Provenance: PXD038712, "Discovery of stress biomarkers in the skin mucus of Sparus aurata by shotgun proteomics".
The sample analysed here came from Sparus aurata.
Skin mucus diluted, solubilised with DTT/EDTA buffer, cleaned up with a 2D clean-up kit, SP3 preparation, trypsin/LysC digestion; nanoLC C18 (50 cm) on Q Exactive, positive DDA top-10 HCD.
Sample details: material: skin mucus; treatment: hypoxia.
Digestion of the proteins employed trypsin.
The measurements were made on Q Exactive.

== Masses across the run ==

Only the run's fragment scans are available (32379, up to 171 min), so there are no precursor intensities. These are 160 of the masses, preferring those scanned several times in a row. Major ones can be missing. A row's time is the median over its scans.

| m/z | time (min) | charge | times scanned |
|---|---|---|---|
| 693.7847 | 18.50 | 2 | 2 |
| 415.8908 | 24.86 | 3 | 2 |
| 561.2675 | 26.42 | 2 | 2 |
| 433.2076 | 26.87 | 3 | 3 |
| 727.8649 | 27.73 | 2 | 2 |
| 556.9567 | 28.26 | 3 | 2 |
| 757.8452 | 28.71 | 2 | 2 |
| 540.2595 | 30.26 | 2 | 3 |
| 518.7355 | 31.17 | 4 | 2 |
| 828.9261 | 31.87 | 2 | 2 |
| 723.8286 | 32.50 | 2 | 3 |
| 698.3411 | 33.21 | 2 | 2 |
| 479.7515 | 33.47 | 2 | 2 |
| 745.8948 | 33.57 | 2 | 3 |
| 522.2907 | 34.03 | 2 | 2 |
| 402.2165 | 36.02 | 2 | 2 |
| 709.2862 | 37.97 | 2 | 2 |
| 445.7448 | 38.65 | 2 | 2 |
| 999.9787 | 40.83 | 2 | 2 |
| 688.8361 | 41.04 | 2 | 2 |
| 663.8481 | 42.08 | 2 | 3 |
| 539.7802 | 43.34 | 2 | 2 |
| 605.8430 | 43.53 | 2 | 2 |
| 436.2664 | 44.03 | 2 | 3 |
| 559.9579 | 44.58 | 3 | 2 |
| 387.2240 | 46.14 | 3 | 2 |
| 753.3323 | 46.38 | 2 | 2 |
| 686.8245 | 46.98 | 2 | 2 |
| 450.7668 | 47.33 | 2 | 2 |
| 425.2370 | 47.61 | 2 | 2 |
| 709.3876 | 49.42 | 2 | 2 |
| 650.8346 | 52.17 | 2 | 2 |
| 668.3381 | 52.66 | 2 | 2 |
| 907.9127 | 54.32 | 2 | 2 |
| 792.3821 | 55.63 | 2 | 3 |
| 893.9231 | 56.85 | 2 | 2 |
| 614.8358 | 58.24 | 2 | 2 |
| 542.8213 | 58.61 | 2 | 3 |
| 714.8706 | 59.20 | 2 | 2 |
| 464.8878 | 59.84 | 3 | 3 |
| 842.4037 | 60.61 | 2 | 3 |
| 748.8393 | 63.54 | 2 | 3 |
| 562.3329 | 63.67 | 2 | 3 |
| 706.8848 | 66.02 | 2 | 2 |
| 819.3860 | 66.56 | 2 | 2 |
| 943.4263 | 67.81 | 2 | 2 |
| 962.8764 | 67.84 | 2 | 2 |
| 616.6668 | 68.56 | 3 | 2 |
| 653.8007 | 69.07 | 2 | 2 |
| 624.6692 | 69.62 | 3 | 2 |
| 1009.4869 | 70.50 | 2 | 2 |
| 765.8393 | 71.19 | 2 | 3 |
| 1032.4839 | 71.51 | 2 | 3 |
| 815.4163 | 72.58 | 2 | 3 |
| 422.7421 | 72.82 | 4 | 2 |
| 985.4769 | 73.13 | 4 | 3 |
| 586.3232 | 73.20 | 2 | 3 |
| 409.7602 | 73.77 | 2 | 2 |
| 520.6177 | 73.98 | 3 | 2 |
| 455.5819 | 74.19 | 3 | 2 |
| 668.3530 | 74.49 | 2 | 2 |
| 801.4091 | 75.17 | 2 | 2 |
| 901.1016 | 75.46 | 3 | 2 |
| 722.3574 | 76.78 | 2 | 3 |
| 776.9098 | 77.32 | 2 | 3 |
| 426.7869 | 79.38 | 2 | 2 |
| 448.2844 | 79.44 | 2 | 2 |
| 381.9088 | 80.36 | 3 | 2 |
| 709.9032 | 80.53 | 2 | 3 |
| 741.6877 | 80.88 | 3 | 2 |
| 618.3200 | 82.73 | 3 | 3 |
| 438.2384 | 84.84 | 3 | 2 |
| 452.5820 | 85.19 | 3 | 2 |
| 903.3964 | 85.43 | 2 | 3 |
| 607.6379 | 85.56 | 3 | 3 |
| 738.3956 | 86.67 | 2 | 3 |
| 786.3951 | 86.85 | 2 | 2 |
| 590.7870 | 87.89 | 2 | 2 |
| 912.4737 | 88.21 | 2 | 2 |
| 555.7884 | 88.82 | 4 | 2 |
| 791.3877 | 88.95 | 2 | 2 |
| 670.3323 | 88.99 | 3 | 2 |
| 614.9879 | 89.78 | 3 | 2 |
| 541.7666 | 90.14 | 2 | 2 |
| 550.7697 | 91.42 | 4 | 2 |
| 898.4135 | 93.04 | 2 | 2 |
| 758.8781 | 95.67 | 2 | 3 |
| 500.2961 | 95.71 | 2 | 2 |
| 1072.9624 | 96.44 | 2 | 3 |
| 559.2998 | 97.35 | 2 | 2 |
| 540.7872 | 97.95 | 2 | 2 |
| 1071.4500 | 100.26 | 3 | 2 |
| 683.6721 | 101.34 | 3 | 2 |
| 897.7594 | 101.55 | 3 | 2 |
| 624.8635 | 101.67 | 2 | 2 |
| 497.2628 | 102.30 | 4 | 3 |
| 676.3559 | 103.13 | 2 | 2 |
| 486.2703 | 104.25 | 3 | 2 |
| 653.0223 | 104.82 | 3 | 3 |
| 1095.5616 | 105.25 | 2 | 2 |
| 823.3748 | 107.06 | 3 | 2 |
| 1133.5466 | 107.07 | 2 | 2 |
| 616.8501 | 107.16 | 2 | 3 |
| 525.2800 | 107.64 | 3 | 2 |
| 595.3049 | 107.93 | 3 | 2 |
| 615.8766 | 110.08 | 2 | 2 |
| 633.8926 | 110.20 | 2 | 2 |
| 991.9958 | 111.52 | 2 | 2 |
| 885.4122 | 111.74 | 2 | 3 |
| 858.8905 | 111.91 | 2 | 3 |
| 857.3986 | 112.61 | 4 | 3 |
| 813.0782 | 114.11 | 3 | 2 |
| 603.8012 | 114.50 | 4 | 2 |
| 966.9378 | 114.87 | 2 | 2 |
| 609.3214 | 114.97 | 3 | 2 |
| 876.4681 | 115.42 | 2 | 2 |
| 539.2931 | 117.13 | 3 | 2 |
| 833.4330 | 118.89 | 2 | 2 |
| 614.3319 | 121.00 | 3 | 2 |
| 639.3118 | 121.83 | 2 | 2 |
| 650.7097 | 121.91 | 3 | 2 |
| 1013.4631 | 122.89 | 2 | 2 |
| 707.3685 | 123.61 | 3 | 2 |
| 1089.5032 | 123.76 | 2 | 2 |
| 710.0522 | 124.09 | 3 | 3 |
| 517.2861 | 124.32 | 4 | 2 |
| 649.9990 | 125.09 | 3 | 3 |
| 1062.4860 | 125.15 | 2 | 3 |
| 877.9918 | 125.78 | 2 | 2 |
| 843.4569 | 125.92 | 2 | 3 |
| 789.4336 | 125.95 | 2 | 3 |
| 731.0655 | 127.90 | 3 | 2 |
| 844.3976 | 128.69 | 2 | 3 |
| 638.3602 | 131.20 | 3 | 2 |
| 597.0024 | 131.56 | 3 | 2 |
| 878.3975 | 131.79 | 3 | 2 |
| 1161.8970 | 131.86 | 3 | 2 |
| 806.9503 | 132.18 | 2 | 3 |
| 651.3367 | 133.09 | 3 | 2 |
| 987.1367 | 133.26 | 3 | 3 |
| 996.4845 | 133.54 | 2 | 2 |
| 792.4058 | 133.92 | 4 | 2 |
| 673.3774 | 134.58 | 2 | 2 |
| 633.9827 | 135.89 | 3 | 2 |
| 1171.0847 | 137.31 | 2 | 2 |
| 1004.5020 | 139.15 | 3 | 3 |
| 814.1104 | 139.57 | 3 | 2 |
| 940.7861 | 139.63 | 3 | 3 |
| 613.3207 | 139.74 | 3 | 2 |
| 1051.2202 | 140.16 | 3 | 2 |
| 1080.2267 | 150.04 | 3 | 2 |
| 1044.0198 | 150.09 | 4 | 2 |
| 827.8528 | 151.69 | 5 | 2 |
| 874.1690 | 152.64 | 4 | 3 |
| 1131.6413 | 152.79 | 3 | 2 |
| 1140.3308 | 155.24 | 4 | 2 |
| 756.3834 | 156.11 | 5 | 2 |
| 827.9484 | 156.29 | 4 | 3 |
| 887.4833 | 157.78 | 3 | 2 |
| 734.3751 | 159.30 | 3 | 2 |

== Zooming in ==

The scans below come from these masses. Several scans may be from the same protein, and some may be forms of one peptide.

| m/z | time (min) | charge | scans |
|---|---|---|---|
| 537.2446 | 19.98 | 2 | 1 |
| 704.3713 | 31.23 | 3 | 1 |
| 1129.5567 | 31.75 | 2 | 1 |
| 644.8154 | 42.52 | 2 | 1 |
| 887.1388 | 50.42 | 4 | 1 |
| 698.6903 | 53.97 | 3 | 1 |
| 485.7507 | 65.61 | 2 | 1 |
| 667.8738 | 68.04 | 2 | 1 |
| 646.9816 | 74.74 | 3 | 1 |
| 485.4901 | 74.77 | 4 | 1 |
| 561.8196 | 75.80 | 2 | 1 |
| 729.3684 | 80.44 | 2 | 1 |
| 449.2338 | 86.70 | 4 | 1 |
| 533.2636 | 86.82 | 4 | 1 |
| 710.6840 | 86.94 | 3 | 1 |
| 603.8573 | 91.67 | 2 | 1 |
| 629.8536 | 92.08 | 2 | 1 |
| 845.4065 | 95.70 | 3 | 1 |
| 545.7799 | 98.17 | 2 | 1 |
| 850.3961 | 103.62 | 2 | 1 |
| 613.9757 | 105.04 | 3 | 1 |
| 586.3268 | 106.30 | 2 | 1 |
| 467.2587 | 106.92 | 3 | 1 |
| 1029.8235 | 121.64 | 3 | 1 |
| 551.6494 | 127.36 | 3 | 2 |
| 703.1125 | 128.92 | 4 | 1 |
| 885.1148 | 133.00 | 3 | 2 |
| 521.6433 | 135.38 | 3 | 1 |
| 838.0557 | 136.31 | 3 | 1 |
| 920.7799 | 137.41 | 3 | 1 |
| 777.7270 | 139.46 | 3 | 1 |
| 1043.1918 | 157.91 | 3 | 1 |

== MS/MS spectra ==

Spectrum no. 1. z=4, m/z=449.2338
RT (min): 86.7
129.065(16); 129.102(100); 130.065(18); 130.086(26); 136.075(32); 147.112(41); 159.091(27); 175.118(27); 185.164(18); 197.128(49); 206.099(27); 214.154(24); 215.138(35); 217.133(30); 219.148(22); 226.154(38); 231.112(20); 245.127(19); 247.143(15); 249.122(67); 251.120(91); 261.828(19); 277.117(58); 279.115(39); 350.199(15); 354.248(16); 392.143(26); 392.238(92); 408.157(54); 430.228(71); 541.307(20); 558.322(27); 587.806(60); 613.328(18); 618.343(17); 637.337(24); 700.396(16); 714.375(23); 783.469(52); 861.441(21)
Assigned peaks: 147.112 (y1), 430.228 (y4), 558.322 (y5), 783.469 (y7), 392.238 (y7++), 261.828 (y7+++), 587.806 (y10++), 637.337 (y11++), 279.115 (b2), 408.157 (b3), 129.102 (y1-H2O), 130.086 (y1-NH3), 251.120 (a2), 219.148 (internal VF-CO), 226.154 (internal PK), 247.143 (internal VF), 249.122 (internal FE-CO), 277.117 (internal FE), 354.248 (internal PKK), 392.143 (internal FED)
Leading candidate: MFEIVFEDPKKPGEK
Confidence: confident, 99%
Alternatives: none in contention
Protein: Bifunctional glutamate/proline--tRNA ligase (EPRS1, A0A671YUF6)

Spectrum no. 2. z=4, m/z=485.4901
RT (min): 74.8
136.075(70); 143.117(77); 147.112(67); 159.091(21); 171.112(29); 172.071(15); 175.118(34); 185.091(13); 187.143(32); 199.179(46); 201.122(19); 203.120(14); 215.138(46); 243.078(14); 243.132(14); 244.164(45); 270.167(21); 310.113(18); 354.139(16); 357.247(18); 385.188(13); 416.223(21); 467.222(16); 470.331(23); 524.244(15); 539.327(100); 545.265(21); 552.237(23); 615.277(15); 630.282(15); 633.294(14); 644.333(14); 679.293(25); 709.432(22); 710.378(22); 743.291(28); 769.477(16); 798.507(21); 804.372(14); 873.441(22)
Assigned peaks: 147.112 (y1), 244.164 (y2), 357.247 (y3), 710.378 (y6), 873.441 (y7), 243.132 (b2), 552.237 (b5), 615.277 (b11++), 215.138 (a2), 524.244 (a5), 310.113 (internal GDH), 354.139 (internal SHE), 467.222 (internal SHEL), 136.075 (immonium Y)
Leading candidate: IEGDHIVC[+57.0215]AAYSHELPK
Confidence: fairly confident, 90%
Alternatives: none in contention
Protein: Large ribosomal subunit protein uL18 (RPL5, A0A671XQT6)

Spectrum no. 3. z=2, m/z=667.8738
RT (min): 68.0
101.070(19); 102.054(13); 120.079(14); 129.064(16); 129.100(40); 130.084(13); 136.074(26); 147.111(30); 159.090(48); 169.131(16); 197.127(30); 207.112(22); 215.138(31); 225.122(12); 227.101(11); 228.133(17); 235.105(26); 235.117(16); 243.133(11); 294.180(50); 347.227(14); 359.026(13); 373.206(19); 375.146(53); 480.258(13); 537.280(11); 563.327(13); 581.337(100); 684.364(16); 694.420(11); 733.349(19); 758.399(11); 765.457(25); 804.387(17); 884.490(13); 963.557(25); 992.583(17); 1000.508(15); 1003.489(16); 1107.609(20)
Assigned peaks: 147.111 (y1), 347.227 (y3), 581.337 (y5), 694.420 (y6), 765.457 (y7), 992.583 (y10), 1107.609 (y11), 129.064 (b2), 228.133 (b3), 129.100 (y1-H2O), 130.084 (y1-NH3), 563.327 (y5-H2O), 101.070 (a2)
Leading candidate: GAVDGGLAIPHSLK
Confidence: confident, 99%
Alternatives: none in contention
Protein: Large ribosomal subunit protein uL18 (RPL5, A0A671XQT6)

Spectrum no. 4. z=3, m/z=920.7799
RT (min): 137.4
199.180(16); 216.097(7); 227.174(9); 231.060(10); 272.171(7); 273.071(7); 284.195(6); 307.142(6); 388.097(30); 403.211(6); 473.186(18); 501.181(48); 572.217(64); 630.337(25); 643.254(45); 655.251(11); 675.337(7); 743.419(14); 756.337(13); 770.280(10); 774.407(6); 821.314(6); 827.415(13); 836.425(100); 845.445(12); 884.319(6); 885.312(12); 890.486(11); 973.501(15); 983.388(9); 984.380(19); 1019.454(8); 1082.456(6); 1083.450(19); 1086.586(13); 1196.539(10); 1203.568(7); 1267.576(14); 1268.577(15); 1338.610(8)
Assigned peaks: 272.171 (y2), 403.211 (y3), 630.337 (y6), 743.419 (y7), 890.486 (y8), 1267.576 (y21++), 227.174 (b2), 199.180 (a2)
Leading candidate: LLETLQENHYQEDEQFLGAVMPR
Confidence: fairly confident, 90%
Alternatives: none in contention
Protein: Selenide, water dikinase 1 (SEPHS1, A0A671Y5H8)

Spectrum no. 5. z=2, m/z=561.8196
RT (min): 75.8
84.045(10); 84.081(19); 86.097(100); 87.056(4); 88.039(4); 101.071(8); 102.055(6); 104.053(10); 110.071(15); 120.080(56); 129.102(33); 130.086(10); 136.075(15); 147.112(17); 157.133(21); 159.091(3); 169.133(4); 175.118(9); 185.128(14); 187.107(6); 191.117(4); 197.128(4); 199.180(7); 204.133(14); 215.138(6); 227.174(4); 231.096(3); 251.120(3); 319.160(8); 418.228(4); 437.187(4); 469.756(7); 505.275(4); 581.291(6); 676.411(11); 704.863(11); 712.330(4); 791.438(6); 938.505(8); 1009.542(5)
Assigned peaks: 147.112 (y1), 676.411 (y5), 791.438 (y6), 938.505 (y7), 469.756 (y7++), 1009.542 (y8), 505.275 (y8++), 185.128 (b2), 129.102 (y1-H2O), 130.086 (y1-NH3), 157.133 (a2), 84.081 (immonium K-NH3), 86.097 (immonium L/I), 88.039 (immonium D), 120.080 (immonium F), 136.075 (immonium Y)
Leading candidate: LAFDIRPYK
Confidence: confident, 99%
Alternatives: none in contention
Protein: protein-serine/threonine phosphatase (SSH3, A0A671WYH6)

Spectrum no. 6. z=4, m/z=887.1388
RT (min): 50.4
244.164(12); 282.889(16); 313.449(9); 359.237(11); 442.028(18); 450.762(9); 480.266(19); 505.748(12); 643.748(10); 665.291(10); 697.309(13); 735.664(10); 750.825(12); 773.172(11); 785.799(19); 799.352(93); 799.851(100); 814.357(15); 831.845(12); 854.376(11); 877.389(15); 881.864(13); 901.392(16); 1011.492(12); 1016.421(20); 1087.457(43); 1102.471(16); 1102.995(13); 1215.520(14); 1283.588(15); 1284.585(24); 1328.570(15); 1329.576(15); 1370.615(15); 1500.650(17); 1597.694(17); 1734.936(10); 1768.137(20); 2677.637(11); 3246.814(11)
Assigned peaks: 480.266 (y4), 814.357 (y7), 901.392 (y8), 1016.421 (y9), 1087.457 (y10), 1215.520 (y11), 1500.650 (y14), 750.825 (y14++), 1597.694 (y15), 799.352 (y15++), 1102.995 (y22++), 735.664 (y22+++), 881.864 (b17-H2O++), 799.851 (y15++ isotope)
Leading candidate: QETGMDYKPGM[+15.9949]SPPSSAPAPPSTQADSSSC[+57.0215]PHAR
Confidence: tentative, 50%
Alternatives: QETGM[+15.9949]DYKPGMSPPSSAPAPPSTQADSSSC[+57.0215]PHAR (tentative, 40%)
The peaks do not settle the modification site.
Protein: Bifunctional glutamate/proline--tRNA ligase (EPRS1, A0A671YUF6)

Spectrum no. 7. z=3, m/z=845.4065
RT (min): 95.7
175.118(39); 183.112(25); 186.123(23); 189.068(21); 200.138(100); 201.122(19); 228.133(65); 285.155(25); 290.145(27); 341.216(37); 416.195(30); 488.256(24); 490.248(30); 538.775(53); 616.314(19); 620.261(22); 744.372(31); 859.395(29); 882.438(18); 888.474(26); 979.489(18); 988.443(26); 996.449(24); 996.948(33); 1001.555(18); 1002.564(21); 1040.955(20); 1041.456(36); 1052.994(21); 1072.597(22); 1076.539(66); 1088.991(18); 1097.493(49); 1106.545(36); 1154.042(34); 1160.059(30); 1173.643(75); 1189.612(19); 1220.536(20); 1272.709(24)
Assigned peaks: 175.118 (y1), 488.256 (y4), 616.314 (y5), 744.372 (y6), 859.395 (y7), 988.443 (y8), 1220.536 (y10), 1040.955 (y17++), 1097.493 (y18++), 1154.042 (y19++), 228.133 (b2), 341.216 (b3), 1088.991 (y18-NH3++), 200.138 (a2), 183.112 (internal VT-H2O), 201.122 (internal VT), 1041.456 (y17++ isotope)
Leading candidate: NLLIDNNRDFVTMEDQQGQQR
Confidence: confident, 99%
Alternatives: none in contention
Protein: Ubiquitin specific peptidase 40 (usp40, A0A671TQR8)
Further peaks fit a co-eluting peptide: GLNIGPDTEGTAGFEPPPEQQQPR, 3+, precursor 845.74. Ions: 285.155 (b3), 882.438 (y7), 979.489 (y8), 1076.539 (y9)

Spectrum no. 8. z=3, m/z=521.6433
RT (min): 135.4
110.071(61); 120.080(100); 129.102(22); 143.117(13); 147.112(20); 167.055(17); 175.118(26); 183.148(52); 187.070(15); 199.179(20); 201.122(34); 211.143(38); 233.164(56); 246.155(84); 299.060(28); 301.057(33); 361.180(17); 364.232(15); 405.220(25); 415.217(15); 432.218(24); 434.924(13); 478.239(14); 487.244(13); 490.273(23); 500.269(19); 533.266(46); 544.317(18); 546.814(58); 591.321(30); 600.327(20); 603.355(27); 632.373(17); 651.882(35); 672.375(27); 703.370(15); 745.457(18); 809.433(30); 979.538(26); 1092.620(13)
Assigned peaks: 175.118 (y1), 246.155 (y2), 544.317 (y5), 672.375 (y6), 809.433 (y7), 405.220 (y7++), 979.538 (y9), 490.273 (y9++), 1092.620 (y10), 546.814 (y10++), 603.355 (y11++), 651.882 (y12++), 434.924 (y12+++), 233.164 (a2), 183.148 (internal PL-CO), 211.143 (internal PL), 110.071 (immonium H), 120.080 (immonium F)
Leading candidate: IFPLLGLHQQGLAR
Confidence: confident, 99%
Alternatives: none in contention
Protein: Conserved oligomeric Golgi complex subunit 4 (COG4, A0A671UC72)
Further peaks fit a co-eluting peptide: ILHVDNHIGISIAGLTADAR, 4+, precursor 522.29. Ions: 361.180 (y3), 364.232 (b3), 432.218 (y4), 533.266 (y5), 703.370 (y7)

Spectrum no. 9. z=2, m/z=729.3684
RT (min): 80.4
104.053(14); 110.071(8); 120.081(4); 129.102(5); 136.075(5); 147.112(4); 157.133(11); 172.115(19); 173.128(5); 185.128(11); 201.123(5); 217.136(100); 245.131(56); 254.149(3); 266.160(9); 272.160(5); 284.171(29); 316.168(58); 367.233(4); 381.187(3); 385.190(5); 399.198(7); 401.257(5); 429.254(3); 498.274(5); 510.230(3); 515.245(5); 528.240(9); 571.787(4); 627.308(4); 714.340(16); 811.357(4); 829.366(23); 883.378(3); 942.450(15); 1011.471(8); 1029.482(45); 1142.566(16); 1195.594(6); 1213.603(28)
Assigned peaks: 147.112 (y1), 284.171 (y2), 399.198 (y3), 528.240 (y4), 627.308 (y5), 714.340 (y6), 829.366 (y7), 942.450 (y8), 1029.482 (y9), 515.245 (y9++), 1142.566 (y10), 571.787 (y10++), 1213.603 (y11), 245.131 (b2), 316.168 (b3), 429.254 (b4), 129.102 (y1-H2O), 266.160 (y2-H2O), 381.187 (y3-H2O), 510.230 (y4-H2O), 811.357 (y7-H2O), 1011.471 (y9-H2O), 1195.594 (y11-H2O), 498.274 (b5-H2O), 217.136 (a2), 401.257 (a4), 157.133 (internal IA-CO), 173.128 (internal LS-CO), 185.128 (internal IA), 201.123 (internal LS), 254.149 (internal ALS-H2O), 272.160 (internal ALS), 104.053 (immonium M), 110.071 (immonium H)
Leading candidate: MIALSIDSVEDHK
Confidence: confident, 99%
Alternatives: none in contention
Protein: Peroxiredoxin-6 (prdx6, A0A671V7L5)

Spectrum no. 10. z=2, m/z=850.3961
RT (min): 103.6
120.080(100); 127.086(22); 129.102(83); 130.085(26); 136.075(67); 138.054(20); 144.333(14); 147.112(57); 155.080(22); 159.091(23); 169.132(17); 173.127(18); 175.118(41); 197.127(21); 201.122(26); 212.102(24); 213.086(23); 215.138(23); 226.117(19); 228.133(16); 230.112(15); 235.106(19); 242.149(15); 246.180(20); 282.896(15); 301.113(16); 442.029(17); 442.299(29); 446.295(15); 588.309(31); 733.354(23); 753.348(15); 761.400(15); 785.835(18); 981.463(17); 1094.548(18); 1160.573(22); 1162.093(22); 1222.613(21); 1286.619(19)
Assigned peaks: 147.112 (y1), 588.309 (y5), 981.463 (y8), 1094.548 (y9), 1222.613 (y10), 129.102 (y1-H2O), 130.085 (y1-NH3), 136.075 (immonium Y), 159.091 (immonium W)
Leading candidate: AMQM[+15.9949]QLYETPTGWK
Confidence: leaning, 80%
Alternatives: AM[+15.9949]QMQLYETPTGWK (doubtful, 10%)
The peaks do not settle the modification site.
Protein: Phosphoglucomutase 1 (efcab7, A0A671W698)

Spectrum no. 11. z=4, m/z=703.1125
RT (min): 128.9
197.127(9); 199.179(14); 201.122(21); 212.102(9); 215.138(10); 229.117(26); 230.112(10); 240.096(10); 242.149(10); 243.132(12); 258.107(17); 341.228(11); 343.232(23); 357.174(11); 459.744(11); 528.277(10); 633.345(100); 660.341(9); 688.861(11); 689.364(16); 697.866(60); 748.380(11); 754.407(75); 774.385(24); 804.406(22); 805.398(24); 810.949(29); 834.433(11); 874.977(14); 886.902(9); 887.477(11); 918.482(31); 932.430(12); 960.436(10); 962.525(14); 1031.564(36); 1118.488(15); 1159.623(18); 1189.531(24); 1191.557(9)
Assigned peaks: 528.277 (y9++), 633.345 (y11++), 697.866 (y12++), 754.407 (y13++), 810.949 (y14++), 874.977 (y16++), 932.430 (b8), 1118.488 (b10), 1189.531 (b11), 688.861 (y12-H2O++), 201.122 (internal VT), 215.138 (internal IE-CO), 240.096 (internal EGA-H2O), 242.149 (internal GAL), 243.132 (internal IE), 258.107 (internal EGA), 689.364 (y12-H2O++ isotope)
Leading candidate: LPDNVTYEEGALIEPLSVGIHAC[+57.0215]RR
Confidence: fairly confident, 90%
Alternatives: none in contention
Protein: Sorbitol dehydrogenase (SORD, A0A671VAM2)

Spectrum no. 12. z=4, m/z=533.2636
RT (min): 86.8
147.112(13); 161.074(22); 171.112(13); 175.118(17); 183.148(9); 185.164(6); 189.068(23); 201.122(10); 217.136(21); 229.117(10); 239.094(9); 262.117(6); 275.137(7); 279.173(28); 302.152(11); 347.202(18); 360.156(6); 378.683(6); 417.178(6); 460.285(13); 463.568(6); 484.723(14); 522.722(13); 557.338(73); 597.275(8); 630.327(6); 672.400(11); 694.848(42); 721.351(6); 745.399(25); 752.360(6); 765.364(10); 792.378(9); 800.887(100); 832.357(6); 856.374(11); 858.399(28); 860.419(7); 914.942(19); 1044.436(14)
Assigned peaks: 175.118 (y1), 347.202 (y3), 460.285 (y4), 557.338 (y5), 279.173 (y5++), 745.399 (y7), 860.419 (y8), 630.327 (y11++), 694.848 (y12++), 463.568 (y12+++), 752.360 (y13++), 800.887 (y14++), 858.399 (y15++), 914.942 (y16++), 171.112 (b2), 302.152 (b3), 792.378 (y14-NH3++), 161.074 (internal GM-CO), 189.068 (internal GM), 201.122 (internal LD-CO), 229.117 (internal LD), 360.156 (internal MLD), 417.178 (internal GMLD)
Leading candidate: LGMLDPDERDKDGMPLTAR
Confidence: confident, 99%
Alternatives: none in contention
Protein: Peroxiredoxin-6 (prdx6, A0A671V7L5)

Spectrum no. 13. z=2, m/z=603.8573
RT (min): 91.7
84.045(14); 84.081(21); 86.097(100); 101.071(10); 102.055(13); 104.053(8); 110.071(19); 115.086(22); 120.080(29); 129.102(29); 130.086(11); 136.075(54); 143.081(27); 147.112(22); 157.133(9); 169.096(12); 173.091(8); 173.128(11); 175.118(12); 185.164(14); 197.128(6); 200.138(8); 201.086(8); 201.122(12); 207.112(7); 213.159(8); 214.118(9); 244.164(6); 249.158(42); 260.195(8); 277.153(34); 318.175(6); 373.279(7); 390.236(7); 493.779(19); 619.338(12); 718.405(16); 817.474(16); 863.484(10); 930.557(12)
Assigned peaks: 147.112 (y1), 318.175 (y3), 619.338 (y6), 718.405 (y7), 817.474 (y8), 930.557 (y9), 277.153 (b2), 390.236 (b3), 129.102 (y1-H2O), 130.086 (y1-NH3), 249.158 (a2), 185.164 (internal IV-CO), 213.159 (internal IV), 84.081 (immonium K-NH3), 86.097 (immonium L/I), 136.075 (immonium Y)
Leading candidate: YLIVVSTLGNK
Confidence: confident, 99%
Alternatives: none in contention
Protein: protein-serine/threonine phosphatase (SSH3, A0A671WYH6)

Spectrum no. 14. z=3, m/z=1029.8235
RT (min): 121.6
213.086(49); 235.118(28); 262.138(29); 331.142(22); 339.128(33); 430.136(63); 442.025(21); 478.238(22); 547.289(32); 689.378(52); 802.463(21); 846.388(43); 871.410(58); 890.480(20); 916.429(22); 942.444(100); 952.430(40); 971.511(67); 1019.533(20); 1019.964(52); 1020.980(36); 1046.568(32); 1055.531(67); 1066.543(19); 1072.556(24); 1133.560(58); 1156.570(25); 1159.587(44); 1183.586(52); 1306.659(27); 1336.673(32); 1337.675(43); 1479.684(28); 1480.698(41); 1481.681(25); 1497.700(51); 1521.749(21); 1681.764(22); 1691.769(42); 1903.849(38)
Assigned peaks: nothing assigned
Leading candidate: unidentified

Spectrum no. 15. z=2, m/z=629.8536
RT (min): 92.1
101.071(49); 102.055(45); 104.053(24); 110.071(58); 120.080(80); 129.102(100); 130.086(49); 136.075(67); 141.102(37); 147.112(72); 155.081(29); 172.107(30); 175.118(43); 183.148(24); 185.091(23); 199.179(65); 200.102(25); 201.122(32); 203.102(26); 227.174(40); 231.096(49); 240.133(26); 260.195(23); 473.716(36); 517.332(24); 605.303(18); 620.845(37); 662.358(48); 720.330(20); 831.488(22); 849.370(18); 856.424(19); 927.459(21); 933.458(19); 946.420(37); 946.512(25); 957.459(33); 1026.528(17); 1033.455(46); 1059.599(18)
Assigned peaks: 147.112 (y1), 260.195 (y2), 517.332 (y5), 831.488 (y8), 946.512 (y9), 1059.599 (y10), 200.102 (b2), 129.102 (y1-H2O), 130.086 (y1-NH3), 101.071 (a1), 172.107 (a2), 620.845 (p-H2O++)
Leading candidate: QALDSNLGSLIK
Confidence: confident, 99%
Alternatives: none in contention
Protein: E3 ubiquitin-protein ligase Midline-1 (MID1, A0A671TMY2)

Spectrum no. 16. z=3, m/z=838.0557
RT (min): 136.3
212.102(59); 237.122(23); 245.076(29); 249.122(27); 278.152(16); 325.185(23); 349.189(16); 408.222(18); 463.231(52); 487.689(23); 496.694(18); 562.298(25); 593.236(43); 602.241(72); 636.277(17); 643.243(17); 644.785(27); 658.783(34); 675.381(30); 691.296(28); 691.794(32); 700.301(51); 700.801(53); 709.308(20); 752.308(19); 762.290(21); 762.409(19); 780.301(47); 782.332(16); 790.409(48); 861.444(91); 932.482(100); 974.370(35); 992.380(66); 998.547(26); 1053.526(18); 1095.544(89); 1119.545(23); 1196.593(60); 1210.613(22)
Assigned peaks: 278.152 (y2), 349.189 (y3), 463.231 (y4), 562.298 (y5), 675.381 (y6), 790.409 (y7), 861.444 (y8), 932.482 (y9), 1095.544 (y10), 1196.593 (y11), 245.076 (b2), 643.243 (b6), 780.301 (b7), 992.380 (b9), 496.694 (b9++), 602.241 (b11++), 658.783 (b12++), 709.308 (b13++), 762.290 (b7-H2O), 974.370 (b9-H2O), 487.689 (b9-H2O++), 593.236 (b11-H2O++), 700.301 (b13-H2O++), 782.332 (b14-NH3++), 752.308 (a7), 212.102 (internal PN), 325.185 (internal PNL), 700.801 (b13-H2O++ isotope)
Leading candidate: EDFGGHHPDPNLTYAADLVNAMK
Confidence: confident, 99%
Alternatives: none in contention
Protein: Phosphoglucomutase 1 (efcab7, A0A671W698)

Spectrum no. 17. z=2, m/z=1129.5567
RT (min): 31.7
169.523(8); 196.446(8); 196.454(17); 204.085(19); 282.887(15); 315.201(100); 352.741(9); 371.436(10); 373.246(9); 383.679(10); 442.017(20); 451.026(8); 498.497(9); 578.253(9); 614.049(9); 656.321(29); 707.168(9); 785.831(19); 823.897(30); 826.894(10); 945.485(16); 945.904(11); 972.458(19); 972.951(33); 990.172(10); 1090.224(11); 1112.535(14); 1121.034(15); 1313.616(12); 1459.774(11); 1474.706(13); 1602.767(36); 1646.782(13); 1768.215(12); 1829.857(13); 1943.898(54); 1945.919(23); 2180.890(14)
Assigned peaks: 315.201 (y3), 656.321 (y6), 1313.616 (y12), 945.485 (b8), 1602.767 (b14), 1943.898 (b17), 972.458 (b17++), 1121.034 (p-NH3++), 972.951 (b17++ isotope)
Leading candidate: LTQHPRPDVETAEQPEDPAK
Confidence: tentative, 60%
Alternatives: other (tentative, 40%)
Protein: Putative zinc finger protein 66 (znf576.2, A0A671XIS4), if the peptide is right

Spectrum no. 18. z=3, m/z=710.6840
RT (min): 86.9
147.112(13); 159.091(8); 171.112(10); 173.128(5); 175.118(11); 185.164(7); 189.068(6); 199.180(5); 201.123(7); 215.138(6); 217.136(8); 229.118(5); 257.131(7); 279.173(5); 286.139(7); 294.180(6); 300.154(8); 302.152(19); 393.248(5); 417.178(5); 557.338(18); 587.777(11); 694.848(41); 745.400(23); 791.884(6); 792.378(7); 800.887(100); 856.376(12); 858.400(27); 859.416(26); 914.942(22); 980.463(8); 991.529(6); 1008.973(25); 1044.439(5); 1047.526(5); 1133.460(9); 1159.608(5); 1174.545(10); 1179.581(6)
Same neutral mass as scan 12, in a different charge state and at about the same time. Recurring here: that scan's y1, y5, y5++, y7, y12++, y14++, y15++ and y16++.
Assigned peaks: 175.118 (y1), 557.338 (y5), 279.173 (y5++), 745.400 (y7), 694.848 (y12++), 800.887 (y14++), 858.400 (y15++), 914.942 (y16++), 980.463 (y17++), 1008.973 (y18++), 171.112 (b2), 302.152 (b3), 791.884 (y14-H2O++), 792.378 (y14-NH3++), 189.068 (internal GM), 201.123 (internal LD-CO), 215.138 (internal LT), 229.118 (internal LD), 417.178 (internal GMLD)
Leading candidate: LGMLDPDERDKDGMPLTAR
Confidence: confident, 99%
Alternatives: none in contention
Protein: Peroxiredoxin-6 (prdx6, A0A671V7L5)

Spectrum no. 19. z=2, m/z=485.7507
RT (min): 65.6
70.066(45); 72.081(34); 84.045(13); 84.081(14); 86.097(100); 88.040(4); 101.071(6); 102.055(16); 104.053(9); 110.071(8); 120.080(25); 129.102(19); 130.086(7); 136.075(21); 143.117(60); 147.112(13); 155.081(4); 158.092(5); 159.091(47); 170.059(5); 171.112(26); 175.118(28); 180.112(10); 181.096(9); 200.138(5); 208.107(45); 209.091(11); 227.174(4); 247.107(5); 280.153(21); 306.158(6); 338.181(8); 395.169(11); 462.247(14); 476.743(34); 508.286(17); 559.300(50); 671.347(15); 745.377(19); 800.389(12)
Assigned peaks: 175.118 (y1), 306.158 (y2), 462.247 (y4), 559.300 (y5), 280.153 (y5++), 745.377 (y6), 158.092 (y1-NH3), 208.107 (b2-H2O), 209.091 (b2-NH3), 395.169 (b3-NH3), 101.071 (a1), 476.743 (p-H2O++), 155.081 (internal PG), 70.066 (immonium P), 72.081 (immonium V), 84.045 (immonium Q-NH3), 104.053 (immonium M), 159.091 (immonium W)
Leading candidate: QPWPGVMR
Confidence: confident, 99%
Alternatives: none in contention
Protein: Propionate--CoA ligase (ACSS2, A0A671Z0X7)

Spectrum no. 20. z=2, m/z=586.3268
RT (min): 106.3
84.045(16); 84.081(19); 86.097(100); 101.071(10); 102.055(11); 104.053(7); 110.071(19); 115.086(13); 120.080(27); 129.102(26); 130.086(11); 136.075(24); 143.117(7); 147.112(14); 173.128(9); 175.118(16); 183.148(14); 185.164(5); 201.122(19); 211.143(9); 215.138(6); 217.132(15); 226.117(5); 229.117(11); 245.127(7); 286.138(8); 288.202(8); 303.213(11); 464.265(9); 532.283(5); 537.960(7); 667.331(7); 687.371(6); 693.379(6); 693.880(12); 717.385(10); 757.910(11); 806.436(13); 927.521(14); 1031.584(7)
Assigned peaks: 175.118 (y1), 303.213 (y2), 717.385 (y6), 927.521 (y8), 464.265 (y8++), 245.127 (b2), 217.132 (a2), 84.081 (immonium K-NH3), 86.097 (immonium L/I), 120.080 (immonium F)
Leading candidate: PFPIIADDKR
Confidence: leaning, 65%
Alternatives: other (doubtful, 35%)
Protein: Peroxiredoxin-6 (prdx6, A0A671V7L5), if the peptide is right

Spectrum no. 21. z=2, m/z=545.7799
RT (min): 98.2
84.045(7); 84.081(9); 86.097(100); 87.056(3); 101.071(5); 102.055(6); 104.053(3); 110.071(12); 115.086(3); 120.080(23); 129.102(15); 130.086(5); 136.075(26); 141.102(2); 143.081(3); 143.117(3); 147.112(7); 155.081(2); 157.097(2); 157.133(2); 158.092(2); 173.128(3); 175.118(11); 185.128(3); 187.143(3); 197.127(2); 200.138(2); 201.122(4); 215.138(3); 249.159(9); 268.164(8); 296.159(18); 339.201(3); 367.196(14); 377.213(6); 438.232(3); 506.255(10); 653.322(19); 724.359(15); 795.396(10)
Assigned peaks: 175.118 (y1), 377.213 (y3), 506.255 (y4), 653.322 (y5), 724.359 (y6), 795.396 (y7), 296.159 (b3), 367.196 (b4), 438.232 (b5), 158.092 (y1-NH3), 84.045 (a1), 155.081 (a2), 268.164 (a3), 339.201 (a4), 115.086 (internal AA-CO), 143.081 (internal AA), 157.133 (internal AI-CO), 185.128 (internal AI), 86.097 (immonium L/I), 101.071 (immonium Q), 102.055 (immonium E), 120.080 (immonium F)
Leading candidate: [-17.0265]-QAIAAFETTR
Confidence: confident, 99%
Alternatives: none in contention
Protein: Sorbitol dehydrogenase (SORD, A0A671VAM2)

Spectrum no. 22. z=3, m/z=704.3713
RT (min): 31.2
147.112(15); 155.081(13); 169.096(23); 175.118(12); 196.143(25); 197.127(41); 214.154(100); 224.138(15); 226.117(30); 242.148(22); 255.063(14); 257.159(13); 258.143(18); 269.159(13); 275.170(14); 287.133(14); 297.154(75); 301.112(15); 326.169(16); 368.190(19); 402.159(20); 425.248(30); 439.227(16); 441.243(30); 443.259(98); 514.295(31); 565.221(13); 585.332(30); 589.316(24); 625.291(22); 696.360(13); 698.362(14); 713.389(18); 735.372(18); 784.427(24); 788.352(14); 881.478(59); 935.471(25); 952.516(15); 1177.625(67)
Assigned peaks: 147.112 (y1), 275.170 (y2), 443.259 (y4), 514.295 (y5), 585.332 (y6), 713.389 (y7), 784.427 (y8), 881.478 (y9), 441.243 (y9++), 952.516 (y10), 1177.625 (y13), 589.316 (y13++), 935.471 (y19++), 242.148 (b2), 257.159 (y2-H2O), 258.143 (y2-NH3), 425.248 (y4-H2O), 696.360 (y7-NH3), 224.138 (b2-H2O), 326.169 (b3-NH3), 625.291 (b6-H2O), 788.352 (b7-H2O), 214.154 (a2), 698.362 (p-H2O+++), 155.081 (internal PG), 169.096 (internal AP), 226.117 (internal PGA), 287.133 (internal TGQ), 297.154 (internal PAQ), 301.112 (internal GQD), 368.190 (internal APAQ), 402.159 (internal TGQD), 439.227 (internal PAQAA)
Leading candidate: QITGQDYKPGAAPAQAAPAQK
Confidence: fairly confident, 90%
Alternatives: none in contention
Protein: Bifunctional glutamate/proline--tRNA ligase (EPRS1, A0A671YUF6)

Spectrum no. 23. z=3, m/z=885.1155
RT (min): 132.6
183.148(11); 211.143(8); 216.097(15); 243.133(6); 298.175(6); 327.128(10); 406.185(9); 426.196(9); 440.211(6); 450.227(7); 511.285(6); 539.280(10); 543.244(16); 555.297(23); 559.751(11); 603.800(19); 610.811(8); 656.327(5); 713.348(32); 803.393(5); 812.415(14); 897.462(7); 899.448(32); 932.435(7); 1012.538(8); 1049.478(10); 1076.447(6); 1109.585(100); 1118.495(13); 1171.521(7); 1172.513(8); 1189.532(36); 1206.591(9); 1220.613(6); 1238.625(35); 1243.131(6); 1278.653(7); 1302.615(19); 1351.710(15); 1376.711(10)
Compared with scan 11, this peptide measures about 156.10 Da lighter. Recurring here: that scan's b8, b10 and b11. Moved by the same mass, divided by the ion's charge: scan 11's y9++ to 450.227 (y8++ here), y11++ to 555.297 (y10++ here).
Assigned peaks: 406.185 (y3), 543.244 (y4), 656.327 (y5), 713.348 (y6), 812.415 (y7), 899.448 (y8), 450.227 (y8++), 1012.538 (y9), 1109.585 (y10), 555.297 (y10++), 1238.625 (y11), 1351.710 (y12), 211.143 (b2), 440.211 (b4), 539.280 (b5), 803.393 (b7), 932.435 (b8), 1118.495 (b10), 1189.532 (b11), 1302.615 (b12), 1220.613 (y11-H2O), 610.811 (y11-H2O++), 1171.521 (b11-H2O), 1172.513 (b11-NH3), 183.148 (a2), 298.175 (a3), 511.285 (a5), 243.133 (internal IE), 327.128 (internal PDN), 426.196 (internal PDNV)
Leading candidate: LPDNVTYEEGALIEPLSVGIHAC[+57.0215]R
Confidence: fairly confident, 95%
Alternatives: PLDNVTYEEGALIEPLSVGIHAC[+57.0215]R (doubtful, 5%)
These differ by one swap of neighbours.
Protein: Sorbitol dehydrogenase (SORD, A0A671VAM2)

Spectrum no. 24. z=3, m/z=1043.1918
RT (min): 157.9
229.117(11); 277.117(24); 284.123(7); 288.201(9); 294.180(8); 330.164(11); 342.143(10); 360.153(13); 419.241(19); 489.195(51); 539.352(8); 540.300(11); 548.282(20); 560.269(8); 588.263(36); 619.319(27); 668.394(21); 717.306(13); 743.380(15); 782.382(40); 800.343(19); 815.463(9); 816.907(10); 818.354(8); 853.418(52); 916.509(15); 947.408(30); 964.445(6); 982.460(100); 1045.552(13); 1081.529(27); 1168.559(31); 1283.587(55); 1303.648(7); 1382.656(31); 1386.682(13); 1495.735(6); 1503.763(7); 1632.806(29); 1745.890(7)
Assigned peaks: 288.201 (y2), 419.241 (y3), 548.282 (y4), 619.319 (y5), 782.382 (y6), 853.418 (y7), 982.460 (y8), 1081.529 (y9), 1168.559 (y10), 1283.587 (y11), 1382.656 (y12), 1495.735 (y13), 360.153 (b3), 489.195 (b4), 588.263 (b5), 717.306 (b6), 818.354 (b7), 1303.648 (b11), 1503.763 (b13), 1632.806 (b14), 816.907 (b14++), 1745.890 (b15), 964.445 (y8-H2O), 342.143 (b3-H2O), 800.343 (b7-H2O), 947.408 (b8-H2O), 1386.682 (b12-H2O), 743.380 (b13-H2O++), 560.269 (a5), 229.117 (internal EV), 277.117 (internal FE), 330.164 (internal VET), 540.300 (internal PLTVE)
Leading candidate: [-17.0265]-QTFEVETFKPLTVEIVDSVEAYAEMLR
Confidence: confident, 99%
Alternatives: none in contention
Protein: Phosphoglucomutase 1 (efcab7, A0A671W698)

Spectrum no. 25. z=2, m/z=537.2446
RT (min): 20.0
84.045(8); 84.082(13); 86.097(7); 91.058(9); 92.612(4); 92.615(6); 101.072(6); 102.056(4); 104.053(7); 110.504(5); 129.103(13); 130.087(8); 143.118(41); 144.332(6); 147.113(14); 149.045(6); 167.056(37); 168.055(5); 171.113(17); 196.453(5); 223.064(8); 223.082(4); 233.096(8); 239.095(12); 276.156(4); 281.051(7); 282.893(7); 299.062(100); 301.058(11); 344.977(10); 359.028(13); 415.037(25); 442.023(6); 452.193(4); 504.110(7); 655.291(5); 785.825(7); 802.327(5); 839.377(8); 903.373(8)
Assigned peaks: 147.113 (y1), 276.156 (y2), 655.291 (y5), 802.327 (y6), 903.373 (y7), 452.193 (y7++), 171.113 (b2), 129.103 (y1-H2O), 130.087 (y1-NH3), 839.377 (y7-CH4SO), 143.118 (a2), 84.045 (immonium E-H2O), 84.082 (immonium K-NH3), 102.056 (immonium E), 104.053 (immonium M)
Leading candidate: AVTM[+15.9949]DTYEK
Confidence: confident, 99%
Alternatives: none in contention
Protein: Conserved oligomeric Golgi complex subunit 4 (COG4, A0A671UC72)

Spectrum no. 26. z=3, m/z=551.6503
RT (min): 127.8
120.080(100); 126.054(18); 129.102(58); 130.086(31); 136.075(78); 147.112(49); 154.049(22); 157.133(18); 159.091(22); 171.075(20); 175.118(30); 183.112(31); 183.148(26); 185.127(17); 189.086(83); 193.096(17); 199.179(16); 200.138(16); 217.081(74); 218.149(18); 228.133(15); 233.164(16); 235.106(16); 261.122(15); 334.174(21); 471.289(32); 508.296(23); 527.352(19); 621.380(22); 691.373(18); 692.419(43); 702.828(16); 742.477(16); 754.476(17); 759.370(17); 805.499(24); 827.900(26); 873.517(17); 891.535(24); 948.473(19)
Assigned peaks: 147.112 (y1), 218.149 (y2), 527.352 (y5), 754.476 (y7), 891.535 (y8), 217.081 (b2), 129.102 (y1-H2O), 130.086 (y1-NH3), 200.138 (y2-H2O), 189.086 (a2), 334.174 (internal VSF), 120.080 (immonium F)
Leading candidate: SEVSFVIHNLPVLAK
Confidence: fairly confident, 90%
Alternatives: none in contention
Protein: Selenide, water dikinase 1 (SEPHS1, A0A671Y5H8)

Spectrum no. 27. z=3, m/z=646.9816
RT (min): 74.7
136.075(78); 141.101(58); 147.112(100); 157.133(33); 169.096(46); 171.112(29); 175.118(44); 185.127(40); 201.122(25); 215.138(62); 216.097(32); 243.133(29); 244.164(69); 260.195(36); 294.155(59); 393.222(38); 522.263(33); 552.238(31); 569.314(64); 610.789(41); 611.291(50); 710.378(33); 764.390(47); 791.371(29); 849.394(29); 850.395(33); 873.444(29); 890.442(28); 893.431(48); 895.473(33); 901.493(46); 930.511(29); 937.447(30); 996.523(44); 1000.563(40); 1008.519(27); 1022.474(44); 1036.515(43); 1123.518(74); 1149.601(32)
The same neutral mass as scan 2, at another charge and at about the same time. Recurring here: that scan's b2, b5, y1, y2, y6 and y7.
Assigned peaks: 147.112 (y1), 244.164 (y2), 710.378 (y6), 873.444 (y7), 243.133 (b2), 552.238 (b5), 764.390 (b7), 215.138 (a2), 136.075 (immonium Y)
Leading candidate: IEGDHIVC[+57.0215]AAYSHELPK
Confidence: fairly confident, 90%
Alternatives: none in contention
Protein: Large ribosomal subunit protein uL18 (RPL5, A0A671XQT6)

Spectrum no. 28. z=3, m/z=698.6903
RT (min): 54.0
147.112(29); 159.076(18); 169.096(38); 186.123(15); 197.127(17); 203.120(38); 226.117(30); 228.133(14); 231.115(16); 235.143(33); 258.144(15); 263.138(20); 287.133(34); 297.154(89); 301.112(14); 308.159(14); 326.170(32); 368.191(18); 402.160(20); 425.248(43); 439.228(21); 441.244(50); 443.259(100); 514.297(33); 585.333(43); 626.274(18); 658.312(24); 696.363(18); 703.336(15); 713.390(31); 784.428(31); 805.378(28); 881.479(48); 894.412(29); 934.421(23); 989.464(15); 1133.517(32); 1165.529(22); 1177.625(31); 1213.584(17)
Relative to scan 22, the neutral mass is about 17.04 Da lighter. The peaks in common include that scan's y4, y5, y6, y7, y8, y9, y9++ and y13.
Assigned peaks: 147.112 (y1), 443.259 (y4), 514.297 (y5), 585.333 (y6), 713.390 (y7), 784.428 (y8), 881.479 (y9), 441.244 (y9++), 1177.625 (y13), 326.170 (b3), 626.274 (b6), 1213.584 (b12), 258.144 (y2-NH3), 425.248 (y4-H2O), 696.363 (y7-NH3), 308.159 (b3-H2O), 197.127 (a2), 159.076 (internal TG), 169.096 (internal AP), 226.117 (internal PGA), 287.133 (internal TGQ), 297.154 (internal PAQ), 301.112 (internal GQD), 368.191 (internal APAQ), 402.160 (internal TGQD), 439.228 (internal PAQAA)
Leading candidate: [-17.0265]-QITGQDYKPGAAPAQAAPAQK
Confidence: confident, 99%
Alternatives: none in contention
Protein: Bifunctional glutamate/proline--tRNA ligase (EPRS1, A0A671YUF6)
Further peaks fit a co-eluting peptide: VYAQEFGEEAPR, 2+, precursor 698.33. Ions: 263.138 (b2), 658.312 (y6), 805.378 (y7), 934.421 (y8), 1133.517 (y10)

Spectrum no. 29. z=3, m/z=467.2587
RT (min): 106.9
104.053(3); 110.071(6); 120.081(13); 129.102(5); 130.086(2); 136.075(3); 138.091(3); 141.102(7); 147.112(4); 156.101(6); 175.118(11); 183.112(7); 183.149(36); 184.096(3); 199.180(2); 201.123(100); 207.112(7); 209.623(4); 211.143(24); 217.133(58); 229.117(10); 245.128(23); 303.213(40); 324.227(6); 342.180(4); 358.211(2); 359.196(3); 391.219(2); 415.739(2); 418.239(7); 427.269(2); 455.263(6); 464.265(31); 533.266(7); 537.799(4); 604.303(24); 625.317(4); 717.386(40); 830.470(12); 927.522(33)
Assigned peaks: 175.118 (y1), 303.213 (y2), 418.239 (y3), 209.623 (y3++), 533.266 (y4), 604.303 (y5), 717.386 (y6), 359.196 (y6++), 830.470 (y7), 415.739 (y7++), 927.522 (y8), 464.265 (y8++), 537.799 (y9++), 391.219 (y10+++), 229.117 (b2), 455.263 (y8-H2O++), 201.123 (a2), 183.149 (internal LP-CO), 211.143 (internal LP), 217.133 (internal PF-CO), 245.128 (internal PF), 324.227 (internal PII), 342.180 (internal PFP), 358.211 (internal LPF), 625.317 (internal PIIADD), 120.081 (immonium F)
Leading candidate: DLPFPIIADDKR
Confidence: confident, 99%
Alternatives: none in contention
Protein: Peroxiredoxin-6 (prdx6, A0A671V7L5)

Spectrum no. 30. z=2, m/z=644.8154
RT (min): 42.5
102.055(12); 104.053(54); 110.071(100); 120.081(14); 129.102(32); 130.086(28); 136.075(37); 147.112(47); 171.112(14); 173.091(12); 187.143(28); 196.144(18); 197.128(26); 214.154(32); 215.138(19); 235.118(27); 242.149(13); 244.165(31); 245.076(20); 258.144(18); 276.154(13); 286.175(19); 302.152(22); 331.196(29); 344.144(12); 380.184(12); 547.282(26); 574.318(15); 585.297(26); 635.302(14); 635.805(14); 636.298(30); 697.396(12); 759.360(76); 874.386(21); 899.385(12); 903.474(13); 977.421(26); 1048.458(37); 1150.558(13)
Against scan 12, this peptide measures about 841.41 Da lighter. Shared peaks include scan 12's b2 and b3. Shifted by that mass, divided by the ion's charge: that scan's y14++ to 380.184 (y6++ here).
Assigned peaks: 147.112 (y1), 547.282 (y4), 759.360 (y6), 380.184 (y6++), 874.386 (y7), 171.112 (b2), 302.152 (b3), 129.102 (y1-H2O), 130.086 (y1-NH3), 635.805 (p-H2O++), 636.298 (p-NH3++), 102.055 (immonium E), 104.053 (immonium M)
Leading candidate: LGMLDPDERDK
Confidence: confident, 99%
Alternatives: none in contention
Protein: Peroxiredoxin-6 (prdx6, A0A671V7L5)

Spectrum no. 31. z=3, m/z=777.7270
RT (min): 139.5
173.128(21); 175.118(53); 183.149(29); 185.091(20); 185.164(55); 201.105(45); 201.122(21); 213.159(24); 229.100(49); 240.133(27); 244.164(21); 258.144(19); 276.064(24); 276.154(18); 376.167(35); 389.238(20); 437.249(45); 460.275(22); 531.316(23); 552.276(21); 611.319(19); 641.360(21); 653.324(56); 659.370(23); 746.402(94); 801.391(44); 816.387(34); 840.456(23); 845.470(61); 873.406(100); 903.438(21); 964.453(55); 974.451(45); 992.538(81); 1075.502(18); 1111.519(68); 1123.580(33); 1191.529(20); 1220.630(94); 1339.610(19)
Assigned peaks: 276.154 (y2), 389.238 (y3), 460.275 (y4), 531.316 (y5), 659.370 (y6), 746.402 (y7), 845.470 (y8), 992.538 (y9), 1123.580 (y10), 1220.630 (y11), 641.360 (b6), 801.391 (b7), 964.453 (b8), 1111.519 (b9), 1339.610 (b11), 258.144 (y2-H2O), 201.105 (internal PM-CO), 229.100 (internal PM), 376.167 (internal FPM)
Leading candidate: KLGVENC[+57.0215]YFPMFVSQAALEK
Confidence: fairly confident, 90%
Alternatives: none in contention
Protein: Bifunctional glutamate/proline--tRNA ligase (EPRS1, A0A671YUF6)

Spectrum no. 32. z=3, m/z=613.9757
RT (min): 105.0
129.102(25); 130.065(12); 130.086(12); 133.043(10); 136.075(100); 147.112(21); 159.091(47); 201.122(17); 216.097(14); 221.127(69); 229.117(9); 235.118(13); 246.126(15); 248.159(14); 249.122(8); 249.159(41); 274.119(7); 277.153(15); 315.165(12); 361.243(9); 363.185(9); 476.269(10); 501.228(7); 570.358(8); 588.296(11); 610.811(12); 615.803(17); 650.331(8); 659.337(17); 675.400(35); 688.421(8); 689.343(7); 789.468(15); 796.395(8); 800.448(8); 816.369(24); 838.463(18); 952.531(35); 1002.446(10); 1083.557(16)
Assigned peaks: 147.112 (y1), 248.159 (y2), 361.243 (y3), 675.400 (y6), 838.463 (y7), 501.228 (b4), 816.369 (b7), 1002.446 (b8), 129.102 (y1-H2O), 130.086 (y1-NH3), 570.358 (y5-H2O), 201.122 (internal LS), 216.097 (internal SQ), 315.165 (internal NLS), 136.075 (immonium Y), 159.091 (immonium W)
Leading candidate: KEENLSDWYSQVITK
Confidence: confident, 99%
Alternatives: none in contention
Protein: Bifunctional glutamate/proline--tRNA ligase (EPRS1, A0A671YUF6)

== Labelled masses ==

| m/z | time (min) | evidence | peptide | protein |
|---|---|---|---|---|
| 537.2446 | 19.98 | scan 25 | AVTM[+15.9949]DTYEK | COG4 |
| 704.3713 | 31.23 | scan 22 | QITGQDYKPGAAPAQAAPAQK | EPRS1 |
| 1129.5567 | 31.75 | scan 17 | LTQHPRPDVETAEQPEDPAK (uncertain) | znf576.2, if the peptide is right |
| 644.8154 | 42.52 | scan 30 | LGMLDPDERDK | prdx6 |
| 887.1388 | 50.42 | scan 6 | QETGMDYKPGM[+15.9949]SPPSSAPAPPSTQADSSSC[+57.0215]PHAR (site uncertain) | EPRS1 |
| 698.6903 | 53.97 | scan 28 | [-17.0265]-QITGQDYKPGAAPAQAAPAQK | EPRS1 |
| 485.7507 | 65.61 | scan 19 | QPWPGVMR | ACSS2 |
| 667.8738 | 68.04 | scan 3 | GAVDGGLAIPHSLK | RPL5 |
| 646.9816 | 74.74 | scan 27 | IEGDHIVC[+57.0215]AAYSHELPK | RPL5 |
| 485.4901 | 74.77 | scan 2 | IEGDHIVC[+57.0215]AAYSHELPK | RPL5 |
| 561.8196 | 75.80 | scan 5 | LAFDIRPYK | SSH3 |
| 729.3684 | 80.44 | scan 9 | MIALSIDSVEDHK | prdx6 |
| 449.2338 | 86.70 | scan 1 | MFEIVFEDPKKPGEK | EPRS1 |
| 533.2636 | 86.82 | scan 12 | LGMLDPDERDKDGMPLTAR | prdx6 |
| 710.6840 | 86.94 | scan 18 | LGMLDPDERDKDGMPLTAR | prdx6 |
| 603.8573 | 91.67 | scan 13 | YLIVVSTLGNK | SSH3 |
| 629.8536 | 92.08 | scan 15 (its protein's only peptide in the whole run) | QALDSNLGSLIK | MID1 (rests on one peptide) |
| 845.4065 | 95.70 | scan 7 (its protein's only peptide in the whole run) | NLLIDNNRDFVTMEDQQGQQR | usp40 (rests on one peptide) |
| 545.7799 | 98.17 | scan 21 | [-17.0265]-QAIAAFETTR | SORD |
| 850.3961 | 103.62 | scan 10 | AMQM[+15.9949]QLYETPTGWK (site uncertain) | efcab7 |
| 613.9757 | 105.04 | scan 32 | KEENLSDWYSQVITK | EPRS1 |
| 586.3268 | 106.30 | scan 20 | PFPIIADDKR (uncertain) | prdx6, if the peptide is right |
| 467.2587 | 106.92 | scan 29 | DLPFPIIADDKR | prdx6 |
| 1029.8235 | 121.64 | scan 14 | unassigned | - |
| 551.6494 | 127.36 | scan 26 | SEVSFVIHNLPVLAK | SEPHS1 |
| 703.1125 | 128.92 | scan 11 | LPDNVTYEEGALIEPLSVGIHAC[+57.0215]RR | SORD |
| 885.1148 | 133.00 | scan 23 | LPDNVTYEEGALIEPLSVGIHAC[+57.0215]R | SORD |
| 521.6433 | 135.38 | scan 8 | IFPLLGLHQQGLAR | COG4 |
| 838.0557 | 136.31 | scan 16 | EDFGGHHPDPNLTYAADLVNAMK | efcab7 |
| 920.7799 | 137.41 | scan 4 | LLETLQENHYQEDEQFLGAVMPR | SEPHS1 |
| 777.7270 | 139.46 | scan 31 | KLGVENC[+57.0215]YFPMFVSQAALEK | EPRS1 |
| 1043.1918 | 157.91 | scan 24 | [-17.0265]-QTFEVETFKPLTVEIVDSVEAYAEMLR | efcab7 |

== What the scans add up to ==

- Scans 1, 6, 22, 28, 31 and 32: 5 peptides of Bifunctional glutamate/proline--tRNA ligase (EPRS1, A0A671YUF6). These scans cover residues 802-835, 949-969, 1183-1197, 1233-1252 and 1414-1428 of its 1675 residues.
- Scans 2, 3 and 27: 2 peptides of Large ribosomal subunit protein uL18 (RPL5, A0A671XQT6). These scans cover residues 69-85 and 165-178 of its 298 residues.
- Scans 4 and 26: 2 peptides of Selenide, water dikinase 1 (SEPHS1, A0A671Y5H8). These scans cover residues 41-63 and 284-298 of its 392 residues.
- Scans 5 and 13: 2 peptides of protein-serine/threonine phosphatase (SSH3, A0A671WYH6). These scans cover residues 105-115 and 274-282 of its 521 residues.
- Scans 8 and 25: 2 peptides of Conserved oligomeric Golgi complex subunit 4 (COG4, A0A671UC72). These scans cover residues 213-226 and 424-432 of its 773 residues.
- Scans 9, 12, 18, 29 and 30: 4 peptides of Peroxiredoxin-6 (prdx6, A0A671V7L5). These scans cover residues 67-79, 95-106 and 112-130 of its 229 residues. Scan 20 may belong here too.
- Scans 10, 16 and 24: 3 peptides of Phosphoglucomutase 1 (efcab7, A0A671W698). These scans cover residues 233-259, 314-336 and 406-419 of its 621 residues.
- Scans 11, 21 and 23: 3 peptides of Sorbitol dehydrogenase (SORD, A0A671VAM2). These scans cover residues 139-163 and 327-336 of its 354 residues.